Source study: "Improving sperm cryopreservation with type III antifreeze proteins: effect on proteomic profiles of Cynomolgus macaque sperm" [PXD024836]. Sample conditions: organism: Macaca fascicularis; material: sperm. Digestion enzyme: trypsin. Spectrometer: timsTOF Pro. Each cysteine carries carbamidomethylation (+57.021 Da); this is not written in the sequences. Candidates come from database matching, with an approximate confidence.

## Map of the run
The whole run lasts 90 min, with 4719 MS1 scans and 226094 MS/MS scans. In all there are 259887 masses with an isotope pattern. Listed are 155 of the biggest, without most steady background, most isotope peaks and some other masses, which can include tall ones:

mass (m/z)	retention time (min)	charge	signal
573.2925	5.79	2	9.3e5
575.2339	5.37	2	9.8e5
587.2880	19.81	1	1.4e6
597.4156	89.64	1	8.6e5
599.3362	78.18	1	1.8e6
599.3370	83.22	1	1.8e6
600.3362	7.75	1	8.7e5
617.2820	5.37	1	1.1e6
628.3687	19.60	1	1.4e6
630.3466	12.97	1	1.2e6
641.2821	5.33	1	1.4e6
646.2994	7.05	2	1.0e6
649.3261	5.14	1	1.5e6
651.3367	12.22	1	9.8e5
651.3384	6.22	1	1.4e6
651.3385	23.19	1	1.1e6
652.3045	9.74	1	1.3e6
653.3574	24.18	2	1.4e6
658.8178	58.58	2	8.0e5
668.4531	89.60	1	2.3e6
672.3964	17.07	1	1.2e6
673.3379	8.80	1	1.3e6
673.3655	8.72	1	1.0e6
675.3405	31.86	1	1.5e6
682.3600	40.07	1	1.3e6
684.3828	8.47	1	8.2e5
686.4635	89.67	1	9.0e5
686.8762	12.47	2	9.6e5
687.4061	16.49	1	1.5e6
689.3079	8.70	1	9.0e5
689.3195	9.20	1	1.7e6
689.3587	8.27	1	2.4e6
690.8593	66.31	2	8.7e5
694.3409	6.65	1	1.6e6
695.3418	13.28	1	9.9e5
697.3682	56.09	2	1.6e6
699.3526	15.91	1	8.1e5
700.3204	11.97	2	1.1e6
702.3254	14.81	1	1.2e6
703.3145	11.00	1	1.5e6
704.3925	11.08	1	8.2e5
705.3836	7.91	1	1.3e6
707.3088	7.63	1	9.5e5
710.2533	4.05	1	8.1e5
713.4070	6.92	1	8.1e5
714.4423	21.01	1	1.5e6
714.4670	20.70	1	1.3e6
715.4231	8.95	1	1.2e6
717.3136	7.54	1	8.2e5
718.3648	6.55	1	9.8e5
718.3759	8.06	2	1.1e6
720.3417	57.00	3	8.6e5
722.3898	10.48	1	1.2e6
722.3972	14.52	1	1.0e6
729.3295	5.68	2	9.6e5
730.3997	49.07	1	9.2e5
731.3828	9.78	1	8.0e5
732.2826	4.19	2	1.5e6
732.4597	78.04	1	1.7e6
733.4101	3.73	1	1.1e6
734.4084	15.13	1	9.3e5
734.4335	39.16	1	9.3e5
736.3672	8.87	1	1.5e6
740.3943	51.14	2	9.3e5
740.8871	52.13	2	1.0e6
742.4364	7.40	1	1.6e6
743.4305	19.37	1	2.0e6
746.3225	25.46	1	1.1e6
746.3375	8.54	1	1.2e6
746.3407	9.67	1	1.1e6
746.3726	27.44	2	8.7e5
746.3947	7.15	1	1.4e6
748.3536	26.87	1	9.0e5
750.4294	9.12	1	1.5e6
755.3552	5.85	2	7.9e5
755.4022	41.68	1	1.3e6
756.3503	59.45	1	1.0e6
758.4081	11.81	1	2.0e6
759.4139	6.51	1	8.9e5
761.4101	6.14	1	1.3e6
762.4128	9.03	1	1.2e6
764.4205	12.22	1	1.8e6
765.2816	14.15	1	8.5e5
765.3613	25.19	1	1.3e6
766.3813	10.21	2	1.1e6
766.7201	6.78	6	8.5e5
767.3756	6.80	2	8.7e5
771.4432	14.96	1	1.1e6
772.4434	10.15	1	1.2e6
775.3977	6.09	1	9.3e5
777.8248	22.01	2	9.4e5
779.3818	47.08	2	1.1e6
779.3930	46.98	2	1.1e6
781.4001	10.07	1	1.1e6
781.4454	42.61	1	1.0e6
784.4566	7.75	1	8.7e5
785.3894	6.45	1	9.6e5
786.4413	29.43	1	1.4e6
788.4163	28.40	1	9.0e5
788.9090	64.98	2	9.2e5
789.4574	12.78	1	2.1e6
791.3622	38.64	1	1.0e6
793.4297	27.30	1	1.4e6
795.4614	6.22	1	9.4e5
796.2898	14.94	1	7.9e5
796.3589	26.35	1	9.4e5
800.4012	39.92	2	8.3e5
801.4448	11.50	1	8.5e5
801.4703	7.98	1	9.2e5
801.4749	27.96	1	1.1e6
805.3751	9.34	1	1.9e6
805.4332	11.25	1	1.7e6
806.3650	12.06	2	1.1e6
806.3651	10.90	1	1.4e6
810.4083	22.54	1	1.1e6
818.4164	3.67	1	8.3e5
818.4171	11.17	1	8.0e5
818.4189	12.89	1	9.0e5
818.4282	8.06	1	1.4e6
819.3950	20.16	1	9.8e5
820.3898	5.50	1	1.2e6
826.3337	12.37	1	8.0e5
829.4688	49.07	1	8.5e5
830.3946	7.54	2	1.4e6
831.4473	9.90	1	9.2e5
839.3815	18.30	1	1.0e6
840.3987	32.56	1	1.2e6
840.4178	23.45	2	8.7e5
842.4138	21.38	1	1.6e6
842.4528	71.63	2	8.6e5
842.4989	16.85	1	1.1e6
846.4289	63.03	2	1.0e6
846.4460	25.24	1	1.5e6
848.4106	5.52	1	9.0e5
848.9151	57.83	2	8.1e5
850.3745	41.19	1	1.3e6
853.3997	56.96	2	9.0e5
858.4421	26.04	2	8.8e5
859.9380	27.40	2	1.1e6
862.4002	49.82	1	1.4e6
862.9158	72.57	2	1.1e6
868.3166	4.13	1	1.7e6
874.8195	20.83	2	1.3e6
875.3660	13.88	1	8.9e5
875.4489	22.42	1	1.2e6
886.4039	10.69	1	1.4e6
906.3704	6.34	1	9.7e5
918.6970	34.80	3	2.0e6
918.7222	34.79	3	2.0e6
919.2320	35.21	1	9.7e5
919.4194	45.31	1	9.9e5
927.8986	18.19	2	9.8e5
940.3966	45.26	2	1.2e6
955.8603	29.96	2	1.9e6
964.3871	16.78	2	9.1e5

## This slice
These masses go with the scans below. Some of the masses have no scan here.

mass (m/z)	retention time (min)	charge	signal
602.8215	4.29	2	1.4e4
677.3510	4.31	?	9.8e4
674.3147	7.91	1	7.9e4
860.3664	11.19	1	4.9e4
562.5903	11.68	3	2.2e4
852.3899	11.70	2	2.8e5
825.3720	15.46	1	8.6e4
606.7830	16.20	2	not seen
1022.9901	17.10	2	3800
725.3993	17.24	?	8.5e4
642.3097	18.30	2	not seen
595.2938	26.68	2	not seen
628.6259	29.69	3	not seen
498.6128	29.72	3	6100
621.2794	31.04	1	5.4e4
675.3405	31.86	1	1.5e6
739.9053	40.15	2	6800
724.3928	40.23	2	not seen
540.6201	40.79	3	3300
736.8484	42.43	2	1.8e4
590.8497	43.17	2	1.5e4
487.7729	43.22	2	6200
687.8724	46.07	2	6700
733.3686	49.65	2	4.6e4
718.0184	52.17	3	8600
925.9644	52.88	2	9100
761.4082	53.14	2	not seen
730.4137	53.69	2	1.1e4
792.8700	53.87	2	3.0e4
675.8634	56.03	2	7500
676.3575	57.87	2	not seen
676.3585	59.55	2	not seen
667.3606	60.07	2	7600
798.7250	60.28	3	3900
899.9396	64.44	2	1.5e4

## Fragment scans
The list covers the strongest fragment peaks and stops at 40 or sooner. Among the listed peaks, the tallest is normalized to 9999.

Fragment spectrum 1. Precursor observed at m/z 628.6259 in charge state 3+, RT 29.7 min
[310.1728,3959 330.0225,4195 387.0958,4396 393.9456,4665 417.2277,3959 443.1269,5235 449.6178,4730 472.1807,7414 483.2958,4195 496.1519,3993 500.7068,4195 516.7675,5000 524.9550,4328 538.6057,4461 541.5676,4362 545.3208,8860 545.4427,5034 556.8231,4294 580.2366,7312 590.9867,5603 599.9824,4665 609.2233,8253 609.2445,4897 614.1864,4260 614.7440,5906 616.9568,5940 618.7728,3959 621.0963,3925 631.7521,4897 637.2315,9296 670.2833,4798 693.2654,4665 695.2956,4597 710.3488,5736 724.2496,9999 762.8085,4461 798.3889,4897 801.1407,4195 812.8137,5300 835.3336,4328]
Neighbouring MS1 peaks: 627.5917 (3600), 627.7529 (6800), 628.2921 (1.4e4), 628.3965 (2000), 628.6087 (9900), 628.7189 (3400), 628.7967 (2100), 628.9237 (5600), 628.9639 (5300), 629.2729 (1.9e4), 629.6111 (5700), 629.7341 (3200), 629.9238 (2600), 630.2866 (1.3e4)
Top hit: no peptide assigned

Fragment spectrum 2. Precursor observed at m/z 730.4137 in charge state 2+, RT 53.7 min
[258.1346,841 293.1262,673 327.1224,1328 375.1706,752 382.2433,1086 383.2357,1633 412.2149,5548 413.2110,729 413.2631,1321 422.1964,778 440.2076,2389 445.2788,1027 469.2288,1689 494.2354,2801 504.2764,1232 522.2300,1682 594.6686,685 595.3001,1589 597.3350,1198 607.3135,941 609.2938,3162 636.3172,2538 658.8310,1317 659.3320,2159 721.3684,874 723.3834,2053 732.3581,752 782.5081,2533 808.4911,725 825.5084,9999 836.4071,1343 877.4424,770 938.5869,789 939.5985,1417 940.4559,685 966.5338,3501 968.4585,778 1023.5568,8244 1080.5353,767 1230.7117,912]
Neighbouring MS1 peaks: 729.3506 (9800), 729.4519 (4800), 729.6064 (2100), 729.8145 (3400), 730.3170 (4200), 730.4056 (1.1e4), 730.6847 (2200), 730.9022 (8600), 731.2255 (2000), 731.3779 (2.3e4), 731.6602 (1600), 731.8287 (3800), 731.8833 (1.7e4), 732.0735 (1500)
Top hit: MVSGFIPLK[Carbamyl]PTVK (0.20); else MVSGFIPLKPTVK[Carbamyl] (0.20)
The doubt is over which residue is modified.
Ion assignments, taking the likeliest candidate: [(825.5084, "y7"), (494.2354, "a5"), (522.2300, "b5"), (413.2631, "y7^2"), (938.5869, "y8"), (375.1706, "b4"), (732.3581, "b7"), (808.4911, "y7-17")]

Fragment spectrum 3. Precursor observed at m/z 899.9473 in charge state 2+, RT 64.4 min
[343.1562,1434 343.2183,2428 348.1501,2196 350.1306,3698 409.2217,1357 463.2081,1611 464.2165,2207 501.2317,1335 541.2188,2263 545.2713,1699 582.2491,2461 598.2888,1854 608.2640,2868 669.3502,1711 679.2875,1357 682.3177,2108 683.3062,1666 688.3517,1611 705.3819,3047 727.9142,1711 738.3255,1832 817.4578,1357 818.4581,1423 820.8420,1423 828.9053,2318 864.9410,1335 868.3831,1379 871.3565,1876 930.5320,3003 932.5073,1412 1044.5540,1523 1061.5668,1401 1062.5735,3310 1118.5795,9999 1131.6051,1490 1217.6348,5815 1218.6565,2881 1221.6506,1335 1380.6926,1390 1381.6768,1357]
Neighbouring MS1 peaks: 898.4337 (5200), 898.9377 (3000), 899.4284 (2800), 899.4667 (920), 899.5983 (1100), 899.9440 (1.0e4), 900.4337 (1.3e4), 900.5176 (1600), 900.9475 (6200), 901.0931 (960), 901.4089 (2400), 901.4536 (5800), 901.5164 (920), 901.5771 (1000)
Top hit: DFSIYGGELGPTMKLK[Carbamyl] (0.25); else DFSIYGGELGPTMK[Carbamyl]LK (0.10)
The doubt is over which residue is modified.
Ion assignments, taking the likeliest candidate: [(350.1306, "b3"), (930.5320, "y8"), (608.2640, "b5-18"), (683.3062, "b6"), (818.4581, "y7 M+1"), (817.4578, "y7")]

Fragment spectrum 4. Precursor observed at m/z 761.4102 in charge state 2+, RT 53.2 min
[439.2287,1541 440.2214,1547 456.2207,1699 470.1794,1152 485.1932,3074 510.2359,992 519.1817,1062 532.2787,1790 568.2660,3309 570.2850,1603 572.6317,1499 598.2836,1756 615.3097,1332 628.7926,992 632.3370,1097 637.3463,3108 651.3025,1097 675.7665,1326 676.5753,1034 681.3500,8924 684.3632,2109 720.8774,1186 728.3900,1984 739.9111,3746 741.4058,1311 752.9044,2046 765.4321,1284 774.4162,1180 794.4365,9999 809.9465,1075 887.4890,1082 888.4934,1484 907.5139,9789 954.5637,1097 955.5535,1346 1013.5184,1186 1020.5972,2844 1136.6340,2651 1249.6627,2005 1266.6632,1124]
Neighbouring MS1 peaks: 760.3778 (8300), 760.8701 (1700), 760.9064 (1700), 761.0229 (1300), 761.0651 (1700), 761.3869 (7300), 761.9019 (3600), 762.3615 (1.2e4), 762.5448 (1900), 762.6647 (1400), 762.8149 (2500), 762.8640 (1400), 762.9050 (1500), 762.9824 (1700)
Top hit: K[Carbamyl]TNDLLLLETYR (0.85)
Ion assignments: [(794.4365, "y6"), (907.5139, "y7"), (681.3500, "y5"), (568.2660, "y4"), (485.1932, "b4-17"), (1020.5972, "y8"), (752.9044, "precursor-17^2"), (1249.6627, "y10"), (728.3900, "b6"), (598.2836, "b5-17"), (439.2287, "y3"), (615.3097, "b5"), (954.5637, "b8")]

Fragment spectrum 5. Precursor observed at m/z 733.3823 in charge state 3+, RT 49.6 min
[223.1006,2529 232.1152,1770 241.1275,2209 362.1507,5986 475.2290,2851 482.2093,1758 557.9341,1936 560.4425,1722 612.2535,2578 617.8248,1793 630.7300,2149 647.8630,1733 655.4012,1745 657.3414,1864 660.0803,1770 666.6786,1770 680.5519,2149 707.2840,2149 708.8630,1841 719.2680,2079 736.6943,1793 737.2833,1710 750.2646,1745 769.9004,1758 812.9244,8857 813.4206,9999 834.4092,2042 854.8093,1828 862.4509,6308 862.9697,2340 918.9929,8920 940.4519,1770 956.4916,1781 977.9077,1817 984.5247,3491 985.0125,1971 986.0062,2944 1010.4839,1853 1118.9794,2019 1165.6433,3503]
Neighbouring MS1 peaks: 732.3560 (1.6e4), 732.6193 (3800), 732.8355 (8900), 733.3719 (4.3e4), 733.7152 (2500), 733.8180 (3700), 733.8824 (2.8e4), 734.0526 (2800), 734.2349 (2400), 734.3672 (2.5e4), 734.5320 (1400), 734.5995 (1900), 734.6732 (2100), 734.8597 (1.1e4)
Top hit: VMMLVSDEKPGIGGEPLLGQK (0.90)
Ion assignments: [(813.4206, "y16^2 M+1"), (918.9929, "y18^2"), (812.9244, "y16^2"), (862.4509, "y17^2"), (362.1507, "b3"), (1165.6433, "y12"), (984.5247, "y19^2"), (475.2290, "b4"), (655.4012, "y6")]

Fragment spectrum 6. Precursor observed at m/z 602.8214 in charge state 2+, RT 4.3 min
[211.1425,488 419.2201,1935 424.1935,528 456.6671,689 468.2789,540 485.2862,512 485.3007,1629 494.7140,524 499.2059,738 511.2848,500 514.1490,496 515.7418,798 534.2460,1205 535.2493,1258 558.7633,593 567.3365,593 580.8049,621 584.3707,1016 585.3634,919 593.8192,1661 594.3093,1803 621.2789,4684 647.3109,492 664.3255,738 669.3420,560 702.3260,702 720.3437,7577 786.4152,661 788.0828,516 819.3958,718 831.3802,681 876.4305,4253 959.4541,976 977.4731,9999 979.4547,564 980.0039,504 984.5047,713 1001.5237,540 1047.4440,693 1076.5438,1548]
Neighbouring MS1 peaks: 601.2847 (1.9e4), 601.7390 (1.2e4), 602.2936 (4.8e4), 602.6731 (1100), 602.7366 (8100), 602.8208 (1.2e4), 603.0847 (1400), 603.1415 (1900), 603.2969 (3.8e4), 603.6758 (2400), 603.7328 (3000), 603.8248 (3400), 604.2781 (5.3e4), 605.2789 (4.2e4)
Top hit: KVTGVVSDSQGK (0.99)
Ion assignments: [(977.4731, "y10"), (720.3437, "y7"), (621.2789, "y6"), (876.4305, "y9"), (419.2201, "y4"), (594.3093, "precursor-17^2"), (593.8192, "precursor-18^2"), (485.3007, "b5"), (1076.5438, "y11"), (534.2460, "y5"), (584.3707, "b6"), (702.3260, "y7-18"), (567.3365, "b6-17"), (468.2789, "b5-17"), (1001.5237, "b10"), (211.1425, "b2-17")]

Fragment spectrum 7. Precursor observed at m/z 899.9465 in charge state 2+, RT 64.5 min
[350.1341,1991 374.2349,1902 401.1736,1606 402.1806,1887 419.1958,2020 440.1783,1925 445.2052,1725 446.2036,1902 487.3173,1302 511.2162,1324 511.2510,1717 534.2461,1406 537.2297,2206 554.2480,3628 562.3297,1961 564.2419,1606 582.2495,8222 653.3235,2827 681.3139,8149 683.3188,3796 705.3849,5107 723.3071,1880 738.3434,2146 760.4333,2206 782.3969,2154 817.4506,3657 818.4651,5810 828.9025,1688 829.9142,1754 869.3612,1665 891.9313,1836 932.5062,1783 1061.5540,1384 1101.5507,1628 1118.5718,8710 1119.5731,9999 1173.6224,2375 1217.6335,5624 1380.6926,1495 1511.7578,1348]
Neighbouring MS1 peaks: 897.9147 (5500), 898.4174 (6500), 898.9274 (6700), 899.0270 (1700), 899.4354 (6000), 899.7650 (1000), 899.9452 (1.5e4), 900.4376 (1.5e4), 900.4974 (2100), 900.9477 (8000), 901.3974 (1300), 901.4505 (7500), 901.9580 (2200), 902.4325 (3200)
Top hit: DFSIYGGELGPTMK[Carbamyl]LK (0.20); else DFSIYGGELGPTMKLK[Carbamyl] (0.15)
The doubt is over which residue is modified.
Ion assignments, taking the likeliest candidate: [(817.4506, "y7"), (1173.6224, "y11"), (760.4333, "y6"), (350.1341, "b3"), (562.3297, "y4"), (445.2052, "b4-18"), (869.3612, "b8")]

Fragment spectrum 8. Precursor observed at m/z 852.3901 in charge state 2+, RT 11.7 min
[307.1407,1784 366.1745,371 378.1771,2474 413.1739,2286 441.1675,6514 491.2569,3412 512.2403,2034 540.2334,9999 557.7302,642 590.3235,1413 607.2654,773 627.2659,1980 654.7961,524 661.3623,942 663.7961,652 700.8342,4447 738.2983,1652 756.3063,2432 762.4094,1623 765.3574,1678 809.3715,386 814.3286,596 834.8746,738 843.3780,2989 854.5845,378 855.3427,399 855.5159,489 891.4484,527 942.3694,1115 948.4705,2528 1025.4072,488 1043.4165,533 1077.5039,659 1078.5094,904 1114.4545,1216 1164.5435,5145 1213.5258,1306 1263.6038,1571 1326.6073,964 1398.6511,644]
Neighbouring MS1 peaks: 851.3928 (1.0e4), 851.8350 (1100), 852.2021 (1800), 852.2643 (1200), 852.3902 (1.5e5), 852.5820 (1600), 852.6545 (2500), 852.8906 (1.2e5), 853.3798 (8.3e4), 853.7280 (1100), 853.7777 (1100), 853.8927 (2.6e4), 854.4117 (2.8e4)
Top hit: SSEHVSEGETAVLACK (0.99)
Ion assignments: [(540.2334, "b5"), (441.1675, "b4"), (1164.5435, "y11"), (700.8342, "y13^2"), (491.2569, "y4"), (843.3780, "precursor-18^2"), (948.4705, "y9"), (378.1771, "y3"), (756.3063, "b7"), (413.1739, "a4"), (512.2403, "a5"), (627.2659, "b6"), (307.1407, "y2"), (765.3574, "y14^2"), (738.2983, "b7-18"), (762.4094, "y7"), (1263.6038, "y12"), (590.3235, "y5"), (1213.5258, "b12"), (1114.4545, "b11"), (942.3694, "b9"), (1326.6073, "b13"), (661.3623, "y6"), (607.2654, "b12^2"), (1077.5039, "y10"), (663.7961, "b13^2"), (557.7302, "b11^2"), (1043.4165, "b10"), (891.4484, "y8"), (654.7961, "b13-18^2"), (1025.4072, "b10-18"), (366.1745, "EHV internal")]

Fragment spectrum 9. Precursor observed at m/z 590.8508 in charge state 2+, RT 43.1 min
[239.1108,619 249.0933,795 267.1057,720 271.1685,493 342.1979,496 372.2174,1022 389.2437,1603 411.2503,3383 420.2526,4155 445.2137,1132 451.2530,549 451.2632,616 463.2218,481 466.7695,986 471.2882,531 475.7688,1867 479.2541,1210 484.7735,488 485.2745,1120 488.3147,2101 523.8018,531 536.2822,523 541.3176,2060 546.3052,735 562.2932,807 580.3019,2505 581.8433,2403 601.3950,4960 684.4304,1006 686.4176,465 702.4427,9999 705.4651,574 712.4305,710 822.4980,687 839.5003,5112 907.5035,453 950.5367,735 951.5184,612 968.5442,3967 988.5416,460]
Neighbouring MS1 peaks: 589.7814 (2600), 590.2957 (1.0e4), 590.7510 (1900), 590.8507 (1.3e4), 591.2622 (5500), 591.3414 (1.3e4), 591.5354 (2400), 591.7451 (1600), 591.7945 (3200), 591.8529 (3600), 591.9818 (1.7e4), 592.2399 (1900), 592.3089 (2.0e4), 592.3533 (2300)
Top hit: VLEHTIVTLR (0.99)
Ion assignments: [(702.4427, "y6"), (839.5003, "y7"), (601.3950, "y5"), (420.2526, "y7^2"), (968.5442, "y8"), (411.2503, "y7-18^2"), (580.3019, "b5"), (581.8433, "precursor-18^2"), (488.3147, "y4"), (541.3176, "y9^2"), (475.7688, "y8-18^2"), (389.2437, "y3"), (479.2541, "b4"), (372.2174, "y3-17"), (684.4304, "y6-18"), (562.2932, "b5-18"), (249.0933, "EH-18 internal"), (950.5367, "y8-18"), (267.1057, "EH internal"), (239.1108, "HT internal"), (451.2632, "a4"), (951.5184, "y8-17"), (471.2882, "y4-17"), (342.1979, "b3"), (484.7735, "y8^2")]

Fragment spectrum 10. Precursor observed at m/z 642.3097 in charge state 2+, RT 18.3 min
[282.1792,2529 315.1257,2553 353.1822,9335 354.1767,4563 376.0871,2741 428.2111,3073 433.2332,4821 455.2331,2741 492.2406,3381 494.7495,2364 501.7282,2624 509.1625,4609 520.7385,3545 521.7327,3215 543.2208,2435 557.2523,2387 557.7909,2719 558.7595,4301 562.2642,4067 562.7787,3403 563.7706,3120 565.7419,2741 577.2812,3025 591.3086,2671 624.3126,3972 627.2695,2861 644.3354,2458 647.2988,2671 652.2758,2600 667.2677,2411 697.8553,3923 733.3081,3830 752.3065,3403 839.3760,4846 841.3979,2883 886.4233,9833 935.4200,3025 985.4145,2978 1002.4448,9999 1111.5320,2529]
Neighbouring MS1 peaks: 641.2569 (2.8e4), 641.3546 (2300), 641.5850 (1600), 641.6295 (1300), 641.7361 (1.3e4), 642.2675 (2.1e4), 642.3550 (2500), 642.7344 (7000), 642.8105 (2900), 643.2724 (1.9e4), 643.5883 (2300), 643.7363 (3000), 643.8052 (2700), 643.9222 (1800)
Top hit: IS[Dehydrated]VYYNEATGGK (0.40)
Ion assignments: [(1002.4448, "y9"), (839.3760, "y8"), (433.2332, "y5"), (985.4145, "y9-17"), (501.7282, "y9^2"), (282.1792, "b3")]

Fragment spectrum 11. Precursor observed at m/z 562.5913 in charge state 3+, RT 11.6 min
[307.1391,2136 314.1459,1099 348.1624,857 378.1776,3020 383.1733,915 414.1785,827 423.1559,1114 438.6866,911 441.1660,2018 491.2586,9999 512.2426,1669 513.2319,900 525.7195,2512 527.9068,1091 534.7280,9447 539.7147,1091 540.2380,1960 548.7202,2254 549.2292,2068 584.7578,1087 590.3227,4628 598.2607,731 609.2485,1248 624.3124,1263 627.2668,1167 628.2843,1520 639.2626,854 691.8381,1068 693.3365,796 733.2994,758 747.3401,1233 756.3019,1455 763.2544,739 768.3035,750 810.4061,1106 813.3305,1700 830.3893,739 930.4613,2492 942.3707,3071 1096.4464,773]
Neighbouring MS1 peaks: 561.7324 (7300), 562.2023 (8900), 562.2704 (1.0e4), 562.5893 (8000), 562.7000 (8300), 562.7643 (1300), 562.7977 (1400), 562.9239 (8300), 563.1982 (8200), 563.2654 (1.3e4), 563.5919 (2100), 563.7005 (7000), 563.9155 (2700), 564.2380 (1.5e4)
Against scan 8, the neutral mass is about 18.01 Da lighter. Shared peaks include that scan's b5, b6, b7, b9, y2, y3, y4 and y5. Shifted by that mass, divided by the ion's charge: that scan's b11 to 1096.4464, b11^2 to 548.7202, b12^2 to 598.2607, y9 to 930.4613, y13^2 to 691.8381.
Top hit: SSEHVSEGET[Dehydrated]AVLACK (0.85)
Ion assignments: [(491.2586, "y4"), (590.3227, "y5"), (942.3707, "b9"), (378.1776, "y3"), (930.4613, "y9"), (548.7202, "b11^2"), (307.1391, "y2"), (441.1660, "b4"), (540.2380, "b5"), (813.3305, "b8"), (512.2426, "a5"), (756.3019, "b7"), (609.2485, "b6-18"), (747.3401, "y14-18^2"), (627.2668, "b6"), (423.1559, "b4-18"), (539.7147, "b11-18^2"), (691.8381, "y13^2"), (1096.4464, "b11"), (598.2607, "b12^2")]

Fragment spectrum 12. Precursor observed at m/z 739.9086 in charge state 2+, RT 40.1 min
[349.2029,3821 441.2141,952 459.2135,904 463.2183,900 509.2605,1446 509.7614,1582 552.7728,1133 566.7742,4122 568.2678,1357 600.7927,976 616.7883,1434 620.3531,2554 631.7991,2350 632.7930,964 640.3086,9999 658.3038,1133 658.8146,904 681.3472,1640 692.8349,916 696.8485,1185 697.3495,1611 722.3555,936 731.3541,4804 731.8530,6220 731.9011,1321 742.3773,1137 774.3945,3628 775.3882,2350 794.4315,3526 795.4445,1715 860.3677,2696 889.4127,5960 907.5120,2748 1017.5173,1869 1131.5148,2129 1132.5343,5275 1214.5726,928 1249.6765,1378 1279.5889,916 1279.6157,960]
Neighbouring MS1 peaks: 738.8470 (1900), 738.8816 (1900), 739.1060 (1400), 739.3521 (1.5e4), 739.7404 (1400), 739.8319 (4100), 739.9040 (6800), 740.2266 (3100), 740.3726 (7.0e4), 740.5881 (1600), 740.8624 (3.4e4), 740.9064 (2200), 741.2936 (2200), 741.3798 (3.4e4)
Compared with scan 4, the neutral mass is about 43.00 Da lighter. Recurring here: that scan's y4, y5, y6 and y7.
Top hit: KTNDLLLLETYR (0.90)
Ion assignments: [(794.4315, "y6"), (907.5120, "y7"), (681.3472, "y5"), (568.2678, "y4"), (459.2135, "b4")]

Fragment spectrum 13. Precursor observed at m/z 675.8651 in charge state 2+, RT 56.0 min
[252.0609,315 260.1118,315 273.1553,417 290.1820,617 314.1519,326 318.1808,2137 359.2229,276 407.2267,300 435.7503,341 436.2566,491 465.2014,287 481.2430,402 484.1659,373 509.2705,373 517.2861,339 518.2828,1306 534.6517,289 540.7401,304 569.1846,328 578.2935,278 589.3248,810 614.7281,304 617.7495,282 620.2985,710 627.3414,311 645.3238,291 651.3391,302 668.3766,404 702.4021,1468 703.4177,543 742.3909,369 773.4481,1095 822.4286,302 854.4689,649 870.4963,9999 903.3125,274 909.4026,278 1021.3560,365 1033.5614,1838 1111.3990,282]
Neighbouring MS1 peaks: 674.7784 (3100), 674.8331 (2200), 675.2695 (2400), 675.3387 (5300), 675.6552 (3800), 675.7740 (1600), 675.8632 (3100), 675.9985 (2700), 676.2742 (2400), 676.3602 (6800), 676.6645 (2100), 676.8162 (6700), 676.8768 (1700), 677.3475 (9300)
Top hit: FGIYPALASLNGK (0.99)
Ion assignments: [(870.4963, "y9"), (318.1808, "b3"), (1033.5614, "b10"), (702.4021, "y7"), (518.2828, "y5"), (773.4481, "y8"), (589.3248, "y6"), (290.1820, "a3"), (481.2430, "b4"), (435.7503, "y9^2"), (517.2861, "y10^2"), (578.2935, "b5")]

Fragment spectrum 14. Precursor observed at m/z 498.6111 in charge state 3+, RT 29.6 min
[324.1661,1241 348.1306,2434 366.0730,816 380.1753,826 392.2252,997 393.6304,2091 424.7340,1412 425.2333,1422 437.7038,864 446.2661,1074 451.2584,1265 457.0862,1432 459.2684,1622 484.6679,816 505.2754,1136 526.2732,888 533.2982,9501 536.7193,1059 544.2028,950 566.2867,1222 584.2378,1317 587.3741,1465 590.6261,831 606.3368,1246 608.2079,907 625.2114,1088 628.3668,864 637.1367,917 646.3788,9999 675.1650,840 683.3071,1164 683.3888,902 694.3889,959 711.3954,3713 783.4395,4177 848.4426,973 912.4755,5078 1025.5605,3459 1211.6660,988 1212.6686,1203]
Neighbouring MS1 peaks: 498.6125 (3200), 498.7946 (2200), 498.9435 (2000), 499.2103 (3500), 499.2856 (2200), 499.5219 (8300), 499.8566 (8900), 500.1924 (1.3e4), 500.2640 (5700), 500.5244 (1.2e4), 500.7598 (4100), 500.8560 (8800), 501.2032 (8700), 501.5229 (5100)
Top hit: KGPSVLEHLSSLAR (0.99)
Ion assignments: [(646.3788, "y6"), (533.2982, "y5"), (912.4755, "y8"), (783.4395, "y7"), (711.3954, "b7"), (1025.5605, "y9"), (425.2333, "b8^2 M+1"), (424.7340, "b8^2"), (451.2584, "b5-18"), (606.3368, "y11^2"), (1212.6686, "y11 M+1"), (446.2661, "y4"), (392.2252, "y7^2"), (1211.6660, "y11"), (848.4426, "b8"), (628.3668, "y6-18")]

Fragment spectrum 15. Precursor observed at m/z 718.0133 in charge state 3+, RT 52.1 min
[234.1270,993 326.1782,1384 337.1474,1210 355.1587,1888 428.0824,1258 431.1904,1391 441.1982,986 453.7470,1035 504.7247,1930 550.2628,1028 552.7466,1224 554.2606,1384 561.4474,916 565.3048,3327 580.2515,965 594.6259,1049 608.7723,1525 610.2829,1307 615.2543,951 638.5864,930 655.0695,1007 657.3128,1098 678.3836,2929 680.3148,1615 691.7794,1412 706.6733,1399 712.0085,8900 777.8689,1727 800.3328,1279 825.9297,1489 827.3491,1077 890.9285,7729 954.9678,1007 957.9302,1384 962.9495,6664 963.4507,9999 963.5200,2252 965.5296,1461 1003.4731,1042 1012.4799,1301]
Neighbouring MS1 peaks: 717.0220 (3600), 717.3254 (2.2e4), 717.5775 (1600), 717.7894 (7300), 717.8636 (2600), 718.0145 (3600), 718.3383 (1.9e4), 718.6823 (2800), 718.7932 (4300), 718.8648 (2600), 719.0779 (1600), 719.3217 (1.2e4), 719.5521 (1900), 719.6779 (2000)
Top hit: QVGSPESGHFYGLDLYGGLR (0.90)
Ion assignments: [(963.4507, "y18^2 M+1"), (712.0085, "precursor-18^3"), (890.9285, "y16^2"), (962.9495, "y18^2"), (565.3048, "y5"), (678.3836, "y6"), (963.5200, "y9"), (504.7247, "b10-18^2"), (355.1587, "b4-17"), (777.8689, "y14^2"), (680.3148, "b13^2"), (431.1904, "b9-18^2"), (1012.4799, "y19^2"), (1003.4731, "y19-18^2"), (453.7470, "y8^2"), (615.2543, "b12-17^2")]

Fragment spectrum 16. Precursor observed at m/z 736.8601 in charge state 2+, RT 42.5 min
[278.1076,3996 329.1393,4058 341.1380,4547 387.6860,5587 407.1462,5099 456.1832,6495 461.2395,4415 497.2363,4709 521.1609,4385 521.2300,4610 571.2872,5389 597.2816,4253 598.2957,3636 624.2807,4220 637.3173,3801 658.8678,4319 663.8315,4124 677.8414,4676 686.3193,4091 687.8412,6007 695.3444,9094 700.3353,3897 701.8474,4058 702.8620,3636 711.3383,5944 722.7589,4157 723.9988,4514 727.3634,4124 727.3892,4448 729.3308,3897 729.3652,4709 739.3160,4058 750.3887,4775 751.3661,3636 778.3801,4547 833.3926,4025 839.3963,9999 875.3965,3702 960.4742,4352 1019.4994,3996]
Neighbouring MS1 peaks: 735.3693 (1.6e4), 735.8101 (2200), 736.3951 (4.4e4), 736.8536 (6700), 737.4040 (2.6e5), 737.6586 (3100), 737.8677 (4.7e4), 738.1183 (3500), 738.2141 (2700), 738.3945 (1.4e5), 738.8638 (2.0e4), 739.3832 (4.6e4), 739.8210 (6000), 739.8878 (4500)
Top hit: AEQALQHPFFER (0.45); else YNELLQSYQWK selected as M+1 (0.15)
Different peptides fit this precursor.
Ion assignments, taking the likeliest candidate: [(695.3444, "y5"), (750.3887, "a7"), (778.3801, "b7"), (960.4742, "y7"), (329.1393, "b3"), (598.2957, "y4")]

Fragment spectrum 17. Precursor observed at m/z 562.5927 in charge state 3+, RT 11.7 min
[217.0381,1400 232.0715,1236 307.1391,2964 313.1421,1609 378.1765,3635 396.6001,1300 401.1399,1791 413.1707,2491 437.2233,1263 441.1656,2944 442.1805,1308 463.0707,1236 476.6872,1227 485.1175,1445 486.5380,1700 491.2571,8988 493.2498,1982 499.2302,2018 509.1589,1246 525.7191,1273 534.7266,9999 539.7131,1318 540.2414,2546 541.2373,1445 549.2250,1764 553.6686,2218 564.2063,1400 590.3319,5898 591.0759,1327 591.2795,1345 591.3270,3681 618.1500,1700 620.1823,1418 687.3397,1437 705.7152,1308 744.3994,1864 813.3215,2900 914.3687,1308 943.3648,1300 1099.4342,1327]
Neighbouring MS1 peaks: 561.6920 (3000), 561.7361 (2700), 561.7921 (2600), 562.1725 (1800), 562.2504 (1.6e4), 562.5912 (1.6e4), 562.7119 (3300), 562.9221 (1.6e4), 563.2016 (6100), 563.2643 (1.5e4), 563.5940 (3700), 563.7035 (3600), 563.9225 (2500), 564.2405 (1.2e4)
The same precursor as scan 11 and at about the same time. Recurring here: that scan's b4, b5, b8, y2, y3, y4 and y5.
Top hit: SSEHVSEGET[Dehydrated]AVLACK (0.80)
Ion assignments: [(491.2571, "y4"), (590.3319, "y5"), (378.1765, "y3"), (307.1391, "y2"), (441.1656, "b4"), (813.3215, "b8"), (540.2414, "b5"), (413.1707, "a4"), (744.3994, "y7"), (539.7131, "b11-18^2"), (437.2233, "y8^2")]

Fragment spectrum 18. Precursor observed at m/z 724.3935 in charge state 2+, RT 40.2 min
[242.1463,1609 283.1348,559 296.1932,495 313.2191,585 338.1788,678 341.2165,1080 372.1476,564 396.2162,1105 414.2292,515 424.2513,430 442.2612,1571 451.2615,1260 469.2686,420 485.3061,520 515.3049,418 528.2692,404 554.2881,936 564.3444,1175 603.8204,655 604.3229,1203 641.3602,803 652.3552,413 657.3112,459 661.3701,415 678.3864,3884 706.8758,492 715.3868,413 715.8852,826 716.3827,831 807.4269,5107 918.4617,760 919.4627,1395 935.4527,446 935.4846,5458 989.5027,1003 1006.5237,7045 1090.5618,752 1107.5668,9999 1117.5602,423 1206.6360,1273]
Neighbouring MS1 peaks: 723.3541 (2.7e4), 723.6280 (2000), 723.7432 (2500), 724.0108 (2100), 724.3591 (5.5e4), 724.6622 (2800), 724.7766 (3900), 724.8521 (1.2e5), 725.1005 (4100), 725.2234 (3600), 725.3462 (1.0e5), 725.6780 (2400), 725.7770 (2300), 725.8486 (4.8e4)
Top hit: AGLVTAQENLLYR (0.99)
Ion assignments: [(1107.5668, "y9"), (1006.5237, "y8"), (935.4846, "y7"), (807.4269, "y6"), (678.3864, "y5"), (242.1463, "b3"), (442.2612, "b5"), (1206.6360, "y10"), (451.2615, "y3"), (564.3444, "y4"), (341.2165, "b4"), (989.5027, "y8-17"), (554.2881, "y9^2"), (716.3827, "precursor-17^2 M+1"), (715.8852, "precursor-17^2"), (641.3602, "b7"), (918.4617, "y7-17"), (338.1788, "y2"), (603.8204, "y10^2"), (313.2191, "a4"), (372.1476, "QEN internal"), (424.2513, "b5-18"), (715.3868, "precursor-18^2")]

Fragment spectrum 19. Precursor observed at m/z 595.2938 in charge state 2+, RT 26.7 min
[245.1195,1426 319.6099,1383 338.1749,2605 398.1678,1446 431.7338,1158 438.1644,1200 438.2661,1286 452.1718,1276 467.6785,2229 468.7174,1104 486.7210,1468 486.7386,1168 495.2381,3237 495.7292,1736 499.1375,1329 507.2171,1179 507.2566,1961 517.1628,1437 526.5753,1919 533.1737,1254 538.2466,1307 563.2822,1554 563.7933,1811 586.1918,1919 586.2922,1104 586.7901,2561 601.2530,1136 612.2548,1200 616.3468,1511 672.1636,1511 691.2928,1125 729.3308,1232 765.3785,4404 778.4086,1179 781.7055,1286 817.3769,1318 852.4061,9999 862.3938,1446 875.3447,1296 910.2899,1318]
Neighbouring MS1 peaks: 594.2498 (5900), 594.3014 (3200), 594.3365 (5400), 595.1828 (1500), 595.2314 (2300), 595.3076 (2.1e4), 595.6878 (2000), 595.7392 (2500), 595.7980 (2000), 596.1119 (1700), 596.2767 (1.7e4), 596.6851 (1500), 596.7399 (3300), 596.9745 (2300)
Top hit: SIHSQVFESR (0.55)
Ion assignments: [(852.4061, "y7"), (765.3785, "y6"), (495.2381, "y8^2"), (586.7901, "precursor-17^2"), (486.7386, "y8-17^2"), (586.2922, "precursor-18^2")]

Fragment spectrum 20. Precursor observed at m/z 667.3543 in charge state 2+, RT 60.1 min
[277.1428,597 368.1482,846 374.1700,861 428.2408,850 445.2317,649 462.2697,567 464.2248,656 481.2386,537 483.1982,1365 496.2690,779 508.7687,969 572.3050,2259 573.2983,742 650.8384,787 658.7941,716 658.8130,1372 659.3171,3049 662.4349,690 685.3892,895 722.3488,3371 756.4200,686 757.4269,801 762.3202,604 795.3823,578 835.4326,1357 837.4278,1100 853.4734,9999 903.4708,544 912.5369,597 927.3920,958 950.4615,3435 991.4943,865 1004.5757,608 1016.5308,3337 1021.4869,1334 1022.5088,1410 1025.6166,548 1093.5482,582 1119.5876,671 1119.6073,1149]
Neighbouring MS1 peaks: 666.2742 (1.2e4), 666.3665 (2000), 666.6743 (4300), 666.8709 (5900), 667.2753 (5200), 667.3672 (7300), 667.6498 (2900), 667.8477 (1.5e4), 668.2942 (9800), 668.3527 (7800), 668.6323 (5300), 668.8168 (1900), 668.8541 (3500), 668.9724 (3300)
Top hit: FGIYPALASLN[Ammonia-loss]GK (0.35)
Ion assignments: [(853.4734, "y9"), (1016.5308, "y10"), (572.3050, "y6"), (508.7687, "y10^2"), (685.3892, "y7"), (756.4200, "y8"), (481.2386, "b4")]

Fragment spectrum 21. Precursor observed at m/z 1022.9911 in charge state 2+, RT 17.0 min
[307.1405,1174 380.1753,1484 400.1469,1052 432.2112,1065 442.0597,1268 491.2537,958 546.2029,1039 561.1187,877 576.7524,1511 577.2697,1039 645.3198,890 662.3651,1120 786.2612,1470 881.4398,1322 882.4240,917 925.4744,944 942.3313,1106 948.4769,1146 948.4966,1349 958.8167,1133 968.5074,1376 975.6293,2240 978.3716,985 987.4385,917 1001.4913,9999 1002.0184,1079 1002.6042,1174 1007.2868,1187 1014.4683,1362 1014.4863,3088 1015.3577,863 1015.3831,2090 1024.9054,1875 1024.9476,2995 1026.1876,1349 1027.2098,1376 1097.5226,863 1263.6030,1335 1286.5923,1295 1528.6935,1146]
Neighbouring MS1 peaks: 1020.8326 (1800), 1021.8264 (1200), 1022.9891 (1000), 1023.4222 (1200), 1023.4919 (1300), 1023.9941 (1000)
Top hit: AVK[Carbamyl]SSEHVSEGETAVLACK (0.25); else [Carbamyl]-AVKSSEHVSEGETAVLACK (0.10)
The doubt is over which residue is modified.
Ion assignments, taking the likeliest candidate: [(1014.4863, "precursor-17^2"), (1263.6030, "y12"), (881.4398, "b8"), (307.1405, "y2"), (948.4769, "y9"), (491.2537, "y4"), (645.3198, "b6"), (1097.5226, "b10")]

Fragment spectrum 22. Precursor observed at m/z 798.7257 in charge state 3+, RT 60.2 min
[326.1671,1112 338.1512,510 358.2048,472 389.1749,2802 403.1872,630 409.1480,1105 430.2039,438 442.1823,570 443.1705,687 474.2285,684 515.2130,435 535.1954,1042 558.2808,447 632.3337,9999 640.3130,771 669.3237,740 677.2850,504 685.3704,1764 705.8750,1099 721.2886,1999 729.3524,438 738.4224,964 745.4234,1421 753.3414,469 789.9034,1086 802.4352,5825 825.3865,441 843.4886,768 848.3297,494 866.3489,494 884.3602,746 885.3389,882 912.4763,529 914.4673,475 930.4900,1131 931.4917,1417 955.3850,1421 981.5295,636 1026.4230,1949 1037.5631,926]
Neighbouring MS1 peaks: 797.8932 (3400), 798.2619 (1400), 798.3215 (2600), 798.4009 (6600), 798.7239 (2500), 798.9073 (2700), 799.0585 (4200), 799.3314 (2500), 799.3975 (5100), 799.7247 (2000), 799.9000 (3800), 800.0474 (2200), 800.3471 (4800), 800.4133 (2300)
Top hit: TFCGSPAYAAPEVLQGIPYQPK (0.90)
Ion assignments: [(632.3337, "y5"), (802.4352, "y7"), (389.1749, "PYQ internal"), (721.2886, "b7"), (1026.4230, "b10"), (745.4234, "y6"), (955.3850, "b9"), (930.4900, "y8"), (326.1671, "PEV internal"), (409.1480, "b3"), (535.1954, "b5-18"), (884.3602, "b8"), (474.2285, "PAYAA internal"), (912.4763, "y17-18^2"), (866.3489, "b8-18")]

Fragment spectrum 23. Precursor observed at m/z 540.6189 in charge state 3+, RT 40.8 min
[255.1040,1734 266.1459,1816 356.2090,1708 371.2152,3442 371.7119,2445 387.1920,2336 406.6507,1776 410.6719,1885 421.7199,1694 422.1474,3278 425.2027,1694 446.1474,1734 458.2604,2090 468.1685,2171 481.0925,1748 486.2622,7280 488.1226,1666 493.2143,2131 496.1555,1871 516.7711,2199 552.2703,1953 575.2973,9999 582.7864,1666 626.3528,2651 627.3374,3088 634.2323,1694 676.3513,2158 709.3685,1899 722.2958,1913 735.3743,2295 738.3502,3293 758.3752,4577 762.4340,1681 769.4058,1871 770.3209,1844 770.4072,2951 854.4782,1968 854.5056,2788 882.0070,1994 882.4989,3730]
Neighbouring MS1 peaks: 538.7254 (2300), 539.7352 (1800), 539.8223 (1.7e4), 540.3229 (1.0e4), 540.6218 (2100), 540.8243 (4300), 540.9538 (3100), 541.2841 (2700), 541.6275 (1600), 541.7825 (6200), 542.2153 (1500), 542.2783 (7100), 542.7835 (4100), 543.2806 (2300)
Top hit: RTEVLT[Dehydrated]SLYEEAVK (0.25); else RTEVLTS[Dehydrated]LYEEAVK (0.15)
The doubt is over which residue is modified.
Ion assignments, taking the likeliest candidate: [(575.2973, "y5"), (486.2622, "b4"), (882.4989, "b8"), (738.3502, "y6"), (854.5056, "a8"), (387.1920, "b3"), (769.4058, "b7")]

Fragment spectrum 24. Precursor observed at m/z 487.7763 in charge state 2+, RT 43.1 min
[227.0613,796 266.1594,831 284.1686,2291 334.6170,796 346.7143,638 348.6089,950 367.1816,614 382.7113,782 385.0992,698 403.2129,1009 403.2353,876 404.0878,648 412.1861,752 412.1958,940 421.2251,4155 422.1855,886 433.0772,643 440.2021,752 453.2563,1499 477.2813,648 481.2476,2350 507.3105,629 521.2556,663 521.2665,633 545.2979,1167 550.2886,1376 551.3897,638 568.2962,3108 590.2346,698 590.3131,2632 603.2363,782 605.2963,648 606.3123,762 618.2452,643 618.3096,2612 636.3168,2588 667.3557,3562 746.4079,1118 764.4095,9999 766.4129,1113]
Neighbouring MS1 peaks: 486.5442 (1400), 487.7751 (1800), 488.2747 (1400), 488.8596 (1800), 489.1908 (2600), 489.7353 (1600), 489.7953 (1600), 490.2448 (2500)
Top hit: PIPVFHHK (0.99)
Ion assignments: [(764.4095, "y6"), (421.2251, "y3"), (667.3557, "y5"), (568.2962, "y4"), (618.3096, "PVFHH internal"), (481.2476, "PVFH internal"), (284.1686, "y2"), (403.2129, "y3-18"), (422.1855, "FHH internal"), (266.1594, "y2-18"), (382.7113, "y6^2"), (521.2556, "VFHH internal")]

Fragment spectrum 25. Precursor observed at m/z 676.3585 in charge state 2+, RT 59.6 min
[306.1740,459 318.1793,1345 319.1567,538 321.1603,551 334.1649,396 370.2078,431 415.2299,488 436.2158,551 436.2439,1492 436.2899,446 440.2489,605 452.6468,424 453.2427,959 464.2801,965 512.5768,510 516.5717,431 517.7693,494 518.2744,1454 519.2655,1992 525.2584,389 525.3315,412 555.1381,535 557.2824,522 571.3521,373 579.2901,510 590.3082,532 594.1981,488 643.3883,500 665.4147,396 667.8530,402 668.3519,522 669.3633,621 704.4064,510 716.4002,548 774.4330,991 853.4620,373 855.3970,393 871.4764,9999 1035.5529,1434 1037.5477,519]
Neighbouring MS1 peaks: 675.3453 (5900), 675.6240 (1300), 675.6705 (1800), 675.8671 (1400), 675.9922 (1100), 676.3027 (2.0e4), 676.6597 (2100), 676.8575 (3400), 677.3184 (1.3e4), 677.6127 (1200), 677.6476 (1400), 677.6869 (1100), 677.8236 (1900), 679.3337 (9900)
Against scan 13, this peptide measures about 0.99 Da heavier. The peaks in common include that scan's b3. Moved by the same mass, divided by the ion's charge: that scan's y5 to 519.2655, y6 to 590.3082, y8 to 774.4330, y9 to 871.4764, y9^2 to 436.2439.
Top hit: FGIYPALASLN[Deamidated]GK (0.80)
Ion assignments: [(871.4764, "y9"), (519.2655, "y5"), (436.2439, "y9^2"), (318.1793, "b3"), (774.4330, "y8"), (440.2489, "PALAS internal"), (319.1567, "y3"), (590.3082, "y6"), (668.3519, "precursor-17^2 M+1"), (517.7693, "y10^2"), (667.8530, "precursor-17^2"), (853.4620, "y9-18")]

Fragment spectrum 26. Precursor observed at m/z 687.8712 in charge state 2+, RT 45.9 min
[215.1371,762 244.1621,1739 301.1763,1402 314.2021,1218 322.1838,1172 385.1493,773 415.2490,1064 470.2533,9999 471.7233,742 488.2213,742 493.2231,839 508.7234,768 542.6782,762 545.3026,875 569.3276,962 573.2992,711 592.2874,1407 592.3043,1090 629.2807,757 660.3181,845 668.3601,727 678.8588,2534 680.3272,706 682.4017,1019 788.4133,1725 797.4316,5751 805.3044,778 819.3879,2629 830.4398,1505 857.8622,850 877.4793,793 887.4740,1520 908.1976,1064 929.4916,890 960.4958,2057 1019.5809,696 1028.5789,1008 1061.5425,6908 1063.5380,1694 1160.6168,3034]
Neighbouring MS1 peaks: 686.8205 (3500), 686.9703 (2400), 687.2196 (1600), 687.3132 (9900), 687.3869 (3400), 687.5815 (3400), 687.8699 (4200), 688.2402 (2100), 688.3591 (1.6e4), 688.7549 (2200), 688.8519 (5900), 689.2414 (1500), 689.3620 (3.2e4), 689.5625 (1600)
Top hit: TLVTYDLVPEPK (0.99)
Ion assignments: [(470.2533, "y4"), (1061.5425, "y9"), (797.4316, "y7"), (1160.6168, "y10"), (678.8588, "precursor-18^2"), (960.4958, "y8"), (244.1621, "y2"), (788.4133, "b7-18"), (887.4740, "b8-18"), (314.2021, "b3"), (415.2490, "b4"), (682.4017, "y6"), (569.3276, "y5"), (493.2231, "TYDL internal"), (215.1371, "b2")]

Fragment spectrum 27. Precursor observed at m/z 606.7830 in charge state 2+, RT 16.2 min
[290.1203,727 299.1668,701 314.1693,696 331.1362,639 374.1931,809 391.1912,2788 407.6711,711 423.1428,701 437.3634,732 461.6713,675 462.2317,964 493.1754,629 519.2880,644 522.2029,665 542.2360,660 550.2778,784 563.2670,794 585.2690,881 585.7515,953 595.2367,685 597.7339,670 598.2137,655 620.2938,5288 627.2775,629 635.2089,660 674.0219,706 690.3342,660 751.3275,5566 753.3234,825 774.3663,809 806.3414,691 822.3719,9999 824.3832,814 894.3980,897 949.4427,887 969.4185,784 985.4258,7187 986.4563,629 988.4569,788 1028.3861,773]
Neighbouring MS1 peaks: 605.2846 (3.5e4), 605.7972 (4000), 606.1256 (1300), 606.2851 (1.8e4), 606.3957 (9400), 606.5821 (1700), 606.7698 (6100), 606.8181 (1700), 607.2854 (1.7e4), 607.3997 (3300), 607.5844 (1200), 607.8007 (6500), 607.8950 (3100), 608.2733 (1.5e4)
Top hit: NLYAMGTSAER (0.90)
Ion assignments: [(822.3719, "y8"), (985.4258, "y9"), (751.3275, "y7"), (620.2938, "y6"), (391.1912, "b3"), (462.2317, "b4"), (563.2670, "y5")]

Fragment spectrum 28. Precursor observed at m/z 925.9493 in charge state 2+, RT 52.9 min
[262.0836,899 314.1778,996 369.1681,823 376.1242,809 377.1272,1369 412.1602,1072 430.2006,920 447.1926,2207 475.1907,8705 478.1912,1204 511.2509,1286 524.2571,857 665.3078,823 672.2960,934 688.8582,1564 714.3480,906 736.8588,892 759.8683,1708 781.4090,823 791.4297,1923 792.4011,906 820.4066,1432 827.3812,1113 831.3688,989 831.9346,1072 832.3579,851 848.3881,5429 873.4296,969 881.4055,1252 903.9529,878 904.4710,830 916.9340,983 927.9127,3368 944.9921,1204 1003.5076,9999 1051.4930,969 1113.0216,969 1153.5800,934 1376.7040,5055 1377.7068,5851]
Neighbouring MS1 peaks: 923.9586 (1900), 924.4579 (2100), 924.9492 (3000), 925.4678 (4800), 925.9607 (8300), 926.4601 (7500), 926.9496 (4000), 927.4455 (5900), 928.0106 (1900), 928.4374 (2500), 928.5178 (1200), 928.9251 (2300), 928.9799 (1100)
Top hit: TCNVPYIPN[Deamidated]GVYSPLR (0.85)
Ion assignments: [(1003.5076, "y9"), (475.1907, "b4"), (1377.7068, "y12 M+1"), (848.3881, "b7"), (1376.7040, "y12"), (791.4297, "y7"), (688.8582, "y12^2"), (831.3688, "b7-17"), (916.9340, "precursor-18^2"), (262.0836, "b2"), (376.1242, "b3")]

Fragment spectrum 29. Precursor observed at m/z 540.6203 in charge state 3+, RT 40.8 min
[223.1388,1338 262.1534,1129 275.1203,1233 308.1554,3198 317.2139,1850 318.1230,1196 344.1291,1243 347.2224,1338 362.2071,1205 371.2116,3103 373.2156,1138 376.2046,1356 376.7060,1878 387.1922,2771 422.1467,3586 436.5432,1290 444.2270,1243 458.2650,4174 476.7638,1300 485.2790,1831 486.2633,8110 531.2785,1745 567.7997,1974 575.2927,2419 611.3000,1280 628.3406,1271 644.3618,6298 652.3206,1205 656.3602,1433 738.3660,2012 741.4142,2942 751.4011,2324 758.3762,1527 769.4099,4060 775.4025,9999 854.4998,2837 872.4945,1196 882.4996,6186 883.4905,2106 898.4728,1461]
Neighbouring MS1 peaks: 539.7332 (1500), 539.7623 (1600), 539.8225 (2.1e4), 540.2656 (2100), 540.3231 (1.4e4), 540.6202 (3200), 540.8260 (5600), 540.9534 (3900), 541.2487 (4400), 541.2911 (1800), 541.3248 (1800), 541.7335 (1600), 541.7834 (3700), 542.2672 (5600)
Top hit: RTEVLT[Dehydrated]SLYEEAVK (0.25); else RTEVLTS[Dehydrated]LYEEAVK (0.15)
The doubt is over which residue is modified.
Ion assignments, taking the likeliest candidate: [(486.2633, "b4"), (882.4996, "b8"), (458.2650, "a4"), (769.4099, "b7"), (422.1467, "YEE internal"), (741.4142, "a7"), (854.4998, "a8"), (387.1922, "b3"), (575.2927, "y5"), (751.4011, "b7-18"), (738.3660, "y6"), (567.7997, "y10^2"), (317.2139, "y3"), (376.2046, "b7-18^2"), (652.3206, "b11^2")]

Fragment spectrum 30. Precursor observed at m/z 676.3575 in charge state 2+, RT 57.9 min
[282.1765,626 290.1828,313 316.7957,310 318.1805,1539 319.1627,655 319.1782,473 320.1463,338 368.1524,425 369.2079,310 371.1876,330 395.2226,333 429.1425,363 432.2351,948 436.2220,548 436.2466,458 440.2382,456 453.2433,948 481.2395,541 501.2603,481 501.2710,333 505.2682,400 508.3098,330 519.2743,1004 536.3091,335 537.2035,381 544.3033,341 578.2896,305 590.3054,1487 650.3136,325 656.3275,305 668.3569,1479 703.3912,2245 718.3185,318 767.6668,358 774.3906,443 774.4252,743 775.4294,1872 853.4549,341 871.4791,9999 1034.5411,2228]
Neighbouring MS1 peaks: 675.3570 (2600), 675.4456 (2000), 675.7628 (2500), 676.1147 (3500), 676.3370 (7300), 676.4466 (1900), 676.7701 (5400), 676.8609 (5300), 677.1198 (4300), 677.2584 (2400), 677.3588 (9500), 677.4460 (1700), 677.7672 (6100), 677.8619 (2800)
Relative to scan 13, this peptide measures about 0.98 Da heavier. Shared peaks include scan 13's b3, b4 and b5. Shifted by that mass: scan 13's y5 to 519.2743, y6 to 590.3054, y7 to 703.3912, y8 to 774.4252, y9 to 871.4791.
Top hit: FGIYPALASLN[Deamidated]GK (0.95)
Ion assignments: [(871.4791, "y9"), (703.3912, "y7"), (1034.5411, "y10"), (318.1805, "b3"), (590.3054, "y6"), (519.2743, "y5"), (432.2351, "y4"), (453.2433, "a4"), (774.4252, "y8"), (319.1627, "y3"), (282.1765, "PAL internal"), (481.2395, "b4"), (436.2466, "y9^2"), (853.4549, "y9-18"), (501.2710, "y5-18"), (290.1828, "a3"), (578.2896, "b5")]

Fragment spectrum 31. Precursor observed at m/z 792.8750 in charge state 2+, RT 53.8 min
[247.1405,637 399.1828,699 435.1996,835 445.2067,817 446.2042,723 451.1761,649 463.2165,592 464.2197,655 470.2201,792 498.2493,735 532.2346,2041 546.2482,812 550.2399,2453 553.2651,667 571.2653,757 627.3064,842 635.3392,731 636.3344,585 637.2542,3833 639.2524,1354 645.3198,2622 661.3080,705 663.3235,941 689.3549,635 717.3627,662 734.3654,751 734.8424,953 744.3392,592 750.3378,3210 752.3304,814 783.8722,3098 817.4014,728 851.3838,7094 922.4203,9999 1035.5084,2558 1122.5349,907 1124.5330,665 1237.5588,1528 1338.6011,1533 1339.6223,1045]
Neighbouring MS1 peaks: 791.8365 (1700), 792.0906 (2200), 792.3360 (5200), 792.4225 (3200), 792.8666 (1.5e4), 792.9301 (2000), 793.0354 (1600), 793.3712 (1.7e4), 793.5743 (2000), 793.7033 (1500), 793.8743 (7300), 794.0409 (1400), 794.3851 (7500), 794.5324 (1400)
Top hit: VFTDSIATLSDEMR (0.99)
Ion assignments: [(922.4203, "y8"), (851.3838, "y7"), (637.2542, "y5"), (750.3378, "y6"), (783.8722, "precursor-18^2"), (645.3198, "b6-18"), (1035.5084, "y9"), (550.2399, "b5"), (532.2346, "b5-18"), (1338.6011, "y12"), (1237.5588, "y11"), (663.3235, "b6"), (1122.5349, "y10"), (435.1996, "y3"), (445.2067, "b4-18"), (734.3654, "b7"), (817.4014, "b8-18"), (553.2651, "y10-17^2"), (451.1761, "FTDS internal"), (247.1405, "b2"), (463.2165, "b4")]

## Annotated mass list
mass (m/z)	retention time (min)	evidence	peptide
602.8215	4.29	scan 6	KVTGVVSDSQGK
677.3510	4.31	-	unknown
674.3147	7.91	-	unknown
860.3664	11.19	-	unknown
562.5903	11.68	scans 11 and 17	SSEHVSEGET[Dehydrated]AVLACK
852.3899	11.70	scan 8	SSEHVSEGETAVLACK
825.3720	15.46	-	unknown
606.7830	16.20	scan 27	NLYAMGTSAER
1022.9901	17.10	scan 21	AVK[Carbamyl]SSEHVSEGETAVLACK (only a guess)
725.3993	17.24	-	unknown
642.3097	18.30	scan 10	IS[Dehydrated]VYYNEATGGK (only a guess)
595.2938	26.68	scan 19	SIHSQVFESR (uncertain)
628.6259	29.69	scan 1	unknown
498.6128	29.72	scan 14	KGPSVLEHLSSLAR
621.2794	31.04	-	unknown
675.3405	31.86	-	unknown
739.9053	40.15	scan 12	KTNDLLLLETYR
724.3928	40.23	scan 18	AGLVTAQENLLYR
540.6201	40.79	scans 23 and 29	RTEVLT[Dehydrated]SLYEEAVK (only a guess)
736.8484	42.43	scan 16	AEQALQHPFFER (only a guess)
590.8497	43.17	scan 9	VLEHTIVTLR
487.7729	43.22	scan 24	PIPVFHHK
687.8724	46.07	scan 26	TLVTYDLVPEPK
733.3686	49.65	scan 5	VMMLVSDEKPGIGGEPLLGQK
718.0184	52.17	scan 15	QVGSPESGHFYGLDLYGGLR
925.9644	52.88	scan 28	TCNVPYIPN[Deamidated]GVYSPLR
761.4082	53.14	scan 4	K[Carbamyl]TNDLLLLETYR
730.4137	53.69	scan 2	MVSGFIPLK[Carbamyl]PTVK (only a guess)
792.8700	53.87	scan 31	VFTDSIATLSDEMR
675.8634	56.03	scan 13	FGIYPALASLNGK
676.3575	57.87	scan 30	FGIYPALASLN[Deamidated]GK
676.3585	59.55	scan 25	FGIYPALASLN[Deamidated]GK (uncertain)
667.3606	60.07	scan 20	FGIYPALASLN[Ammonia-loss]GK (only a guess)
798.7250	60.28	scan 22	TFCGSPAYAAPEVLQGIPYQPK
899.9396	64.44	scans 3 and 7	DFSIYGGELGPTMKLK[Carbamyl] (only a guess)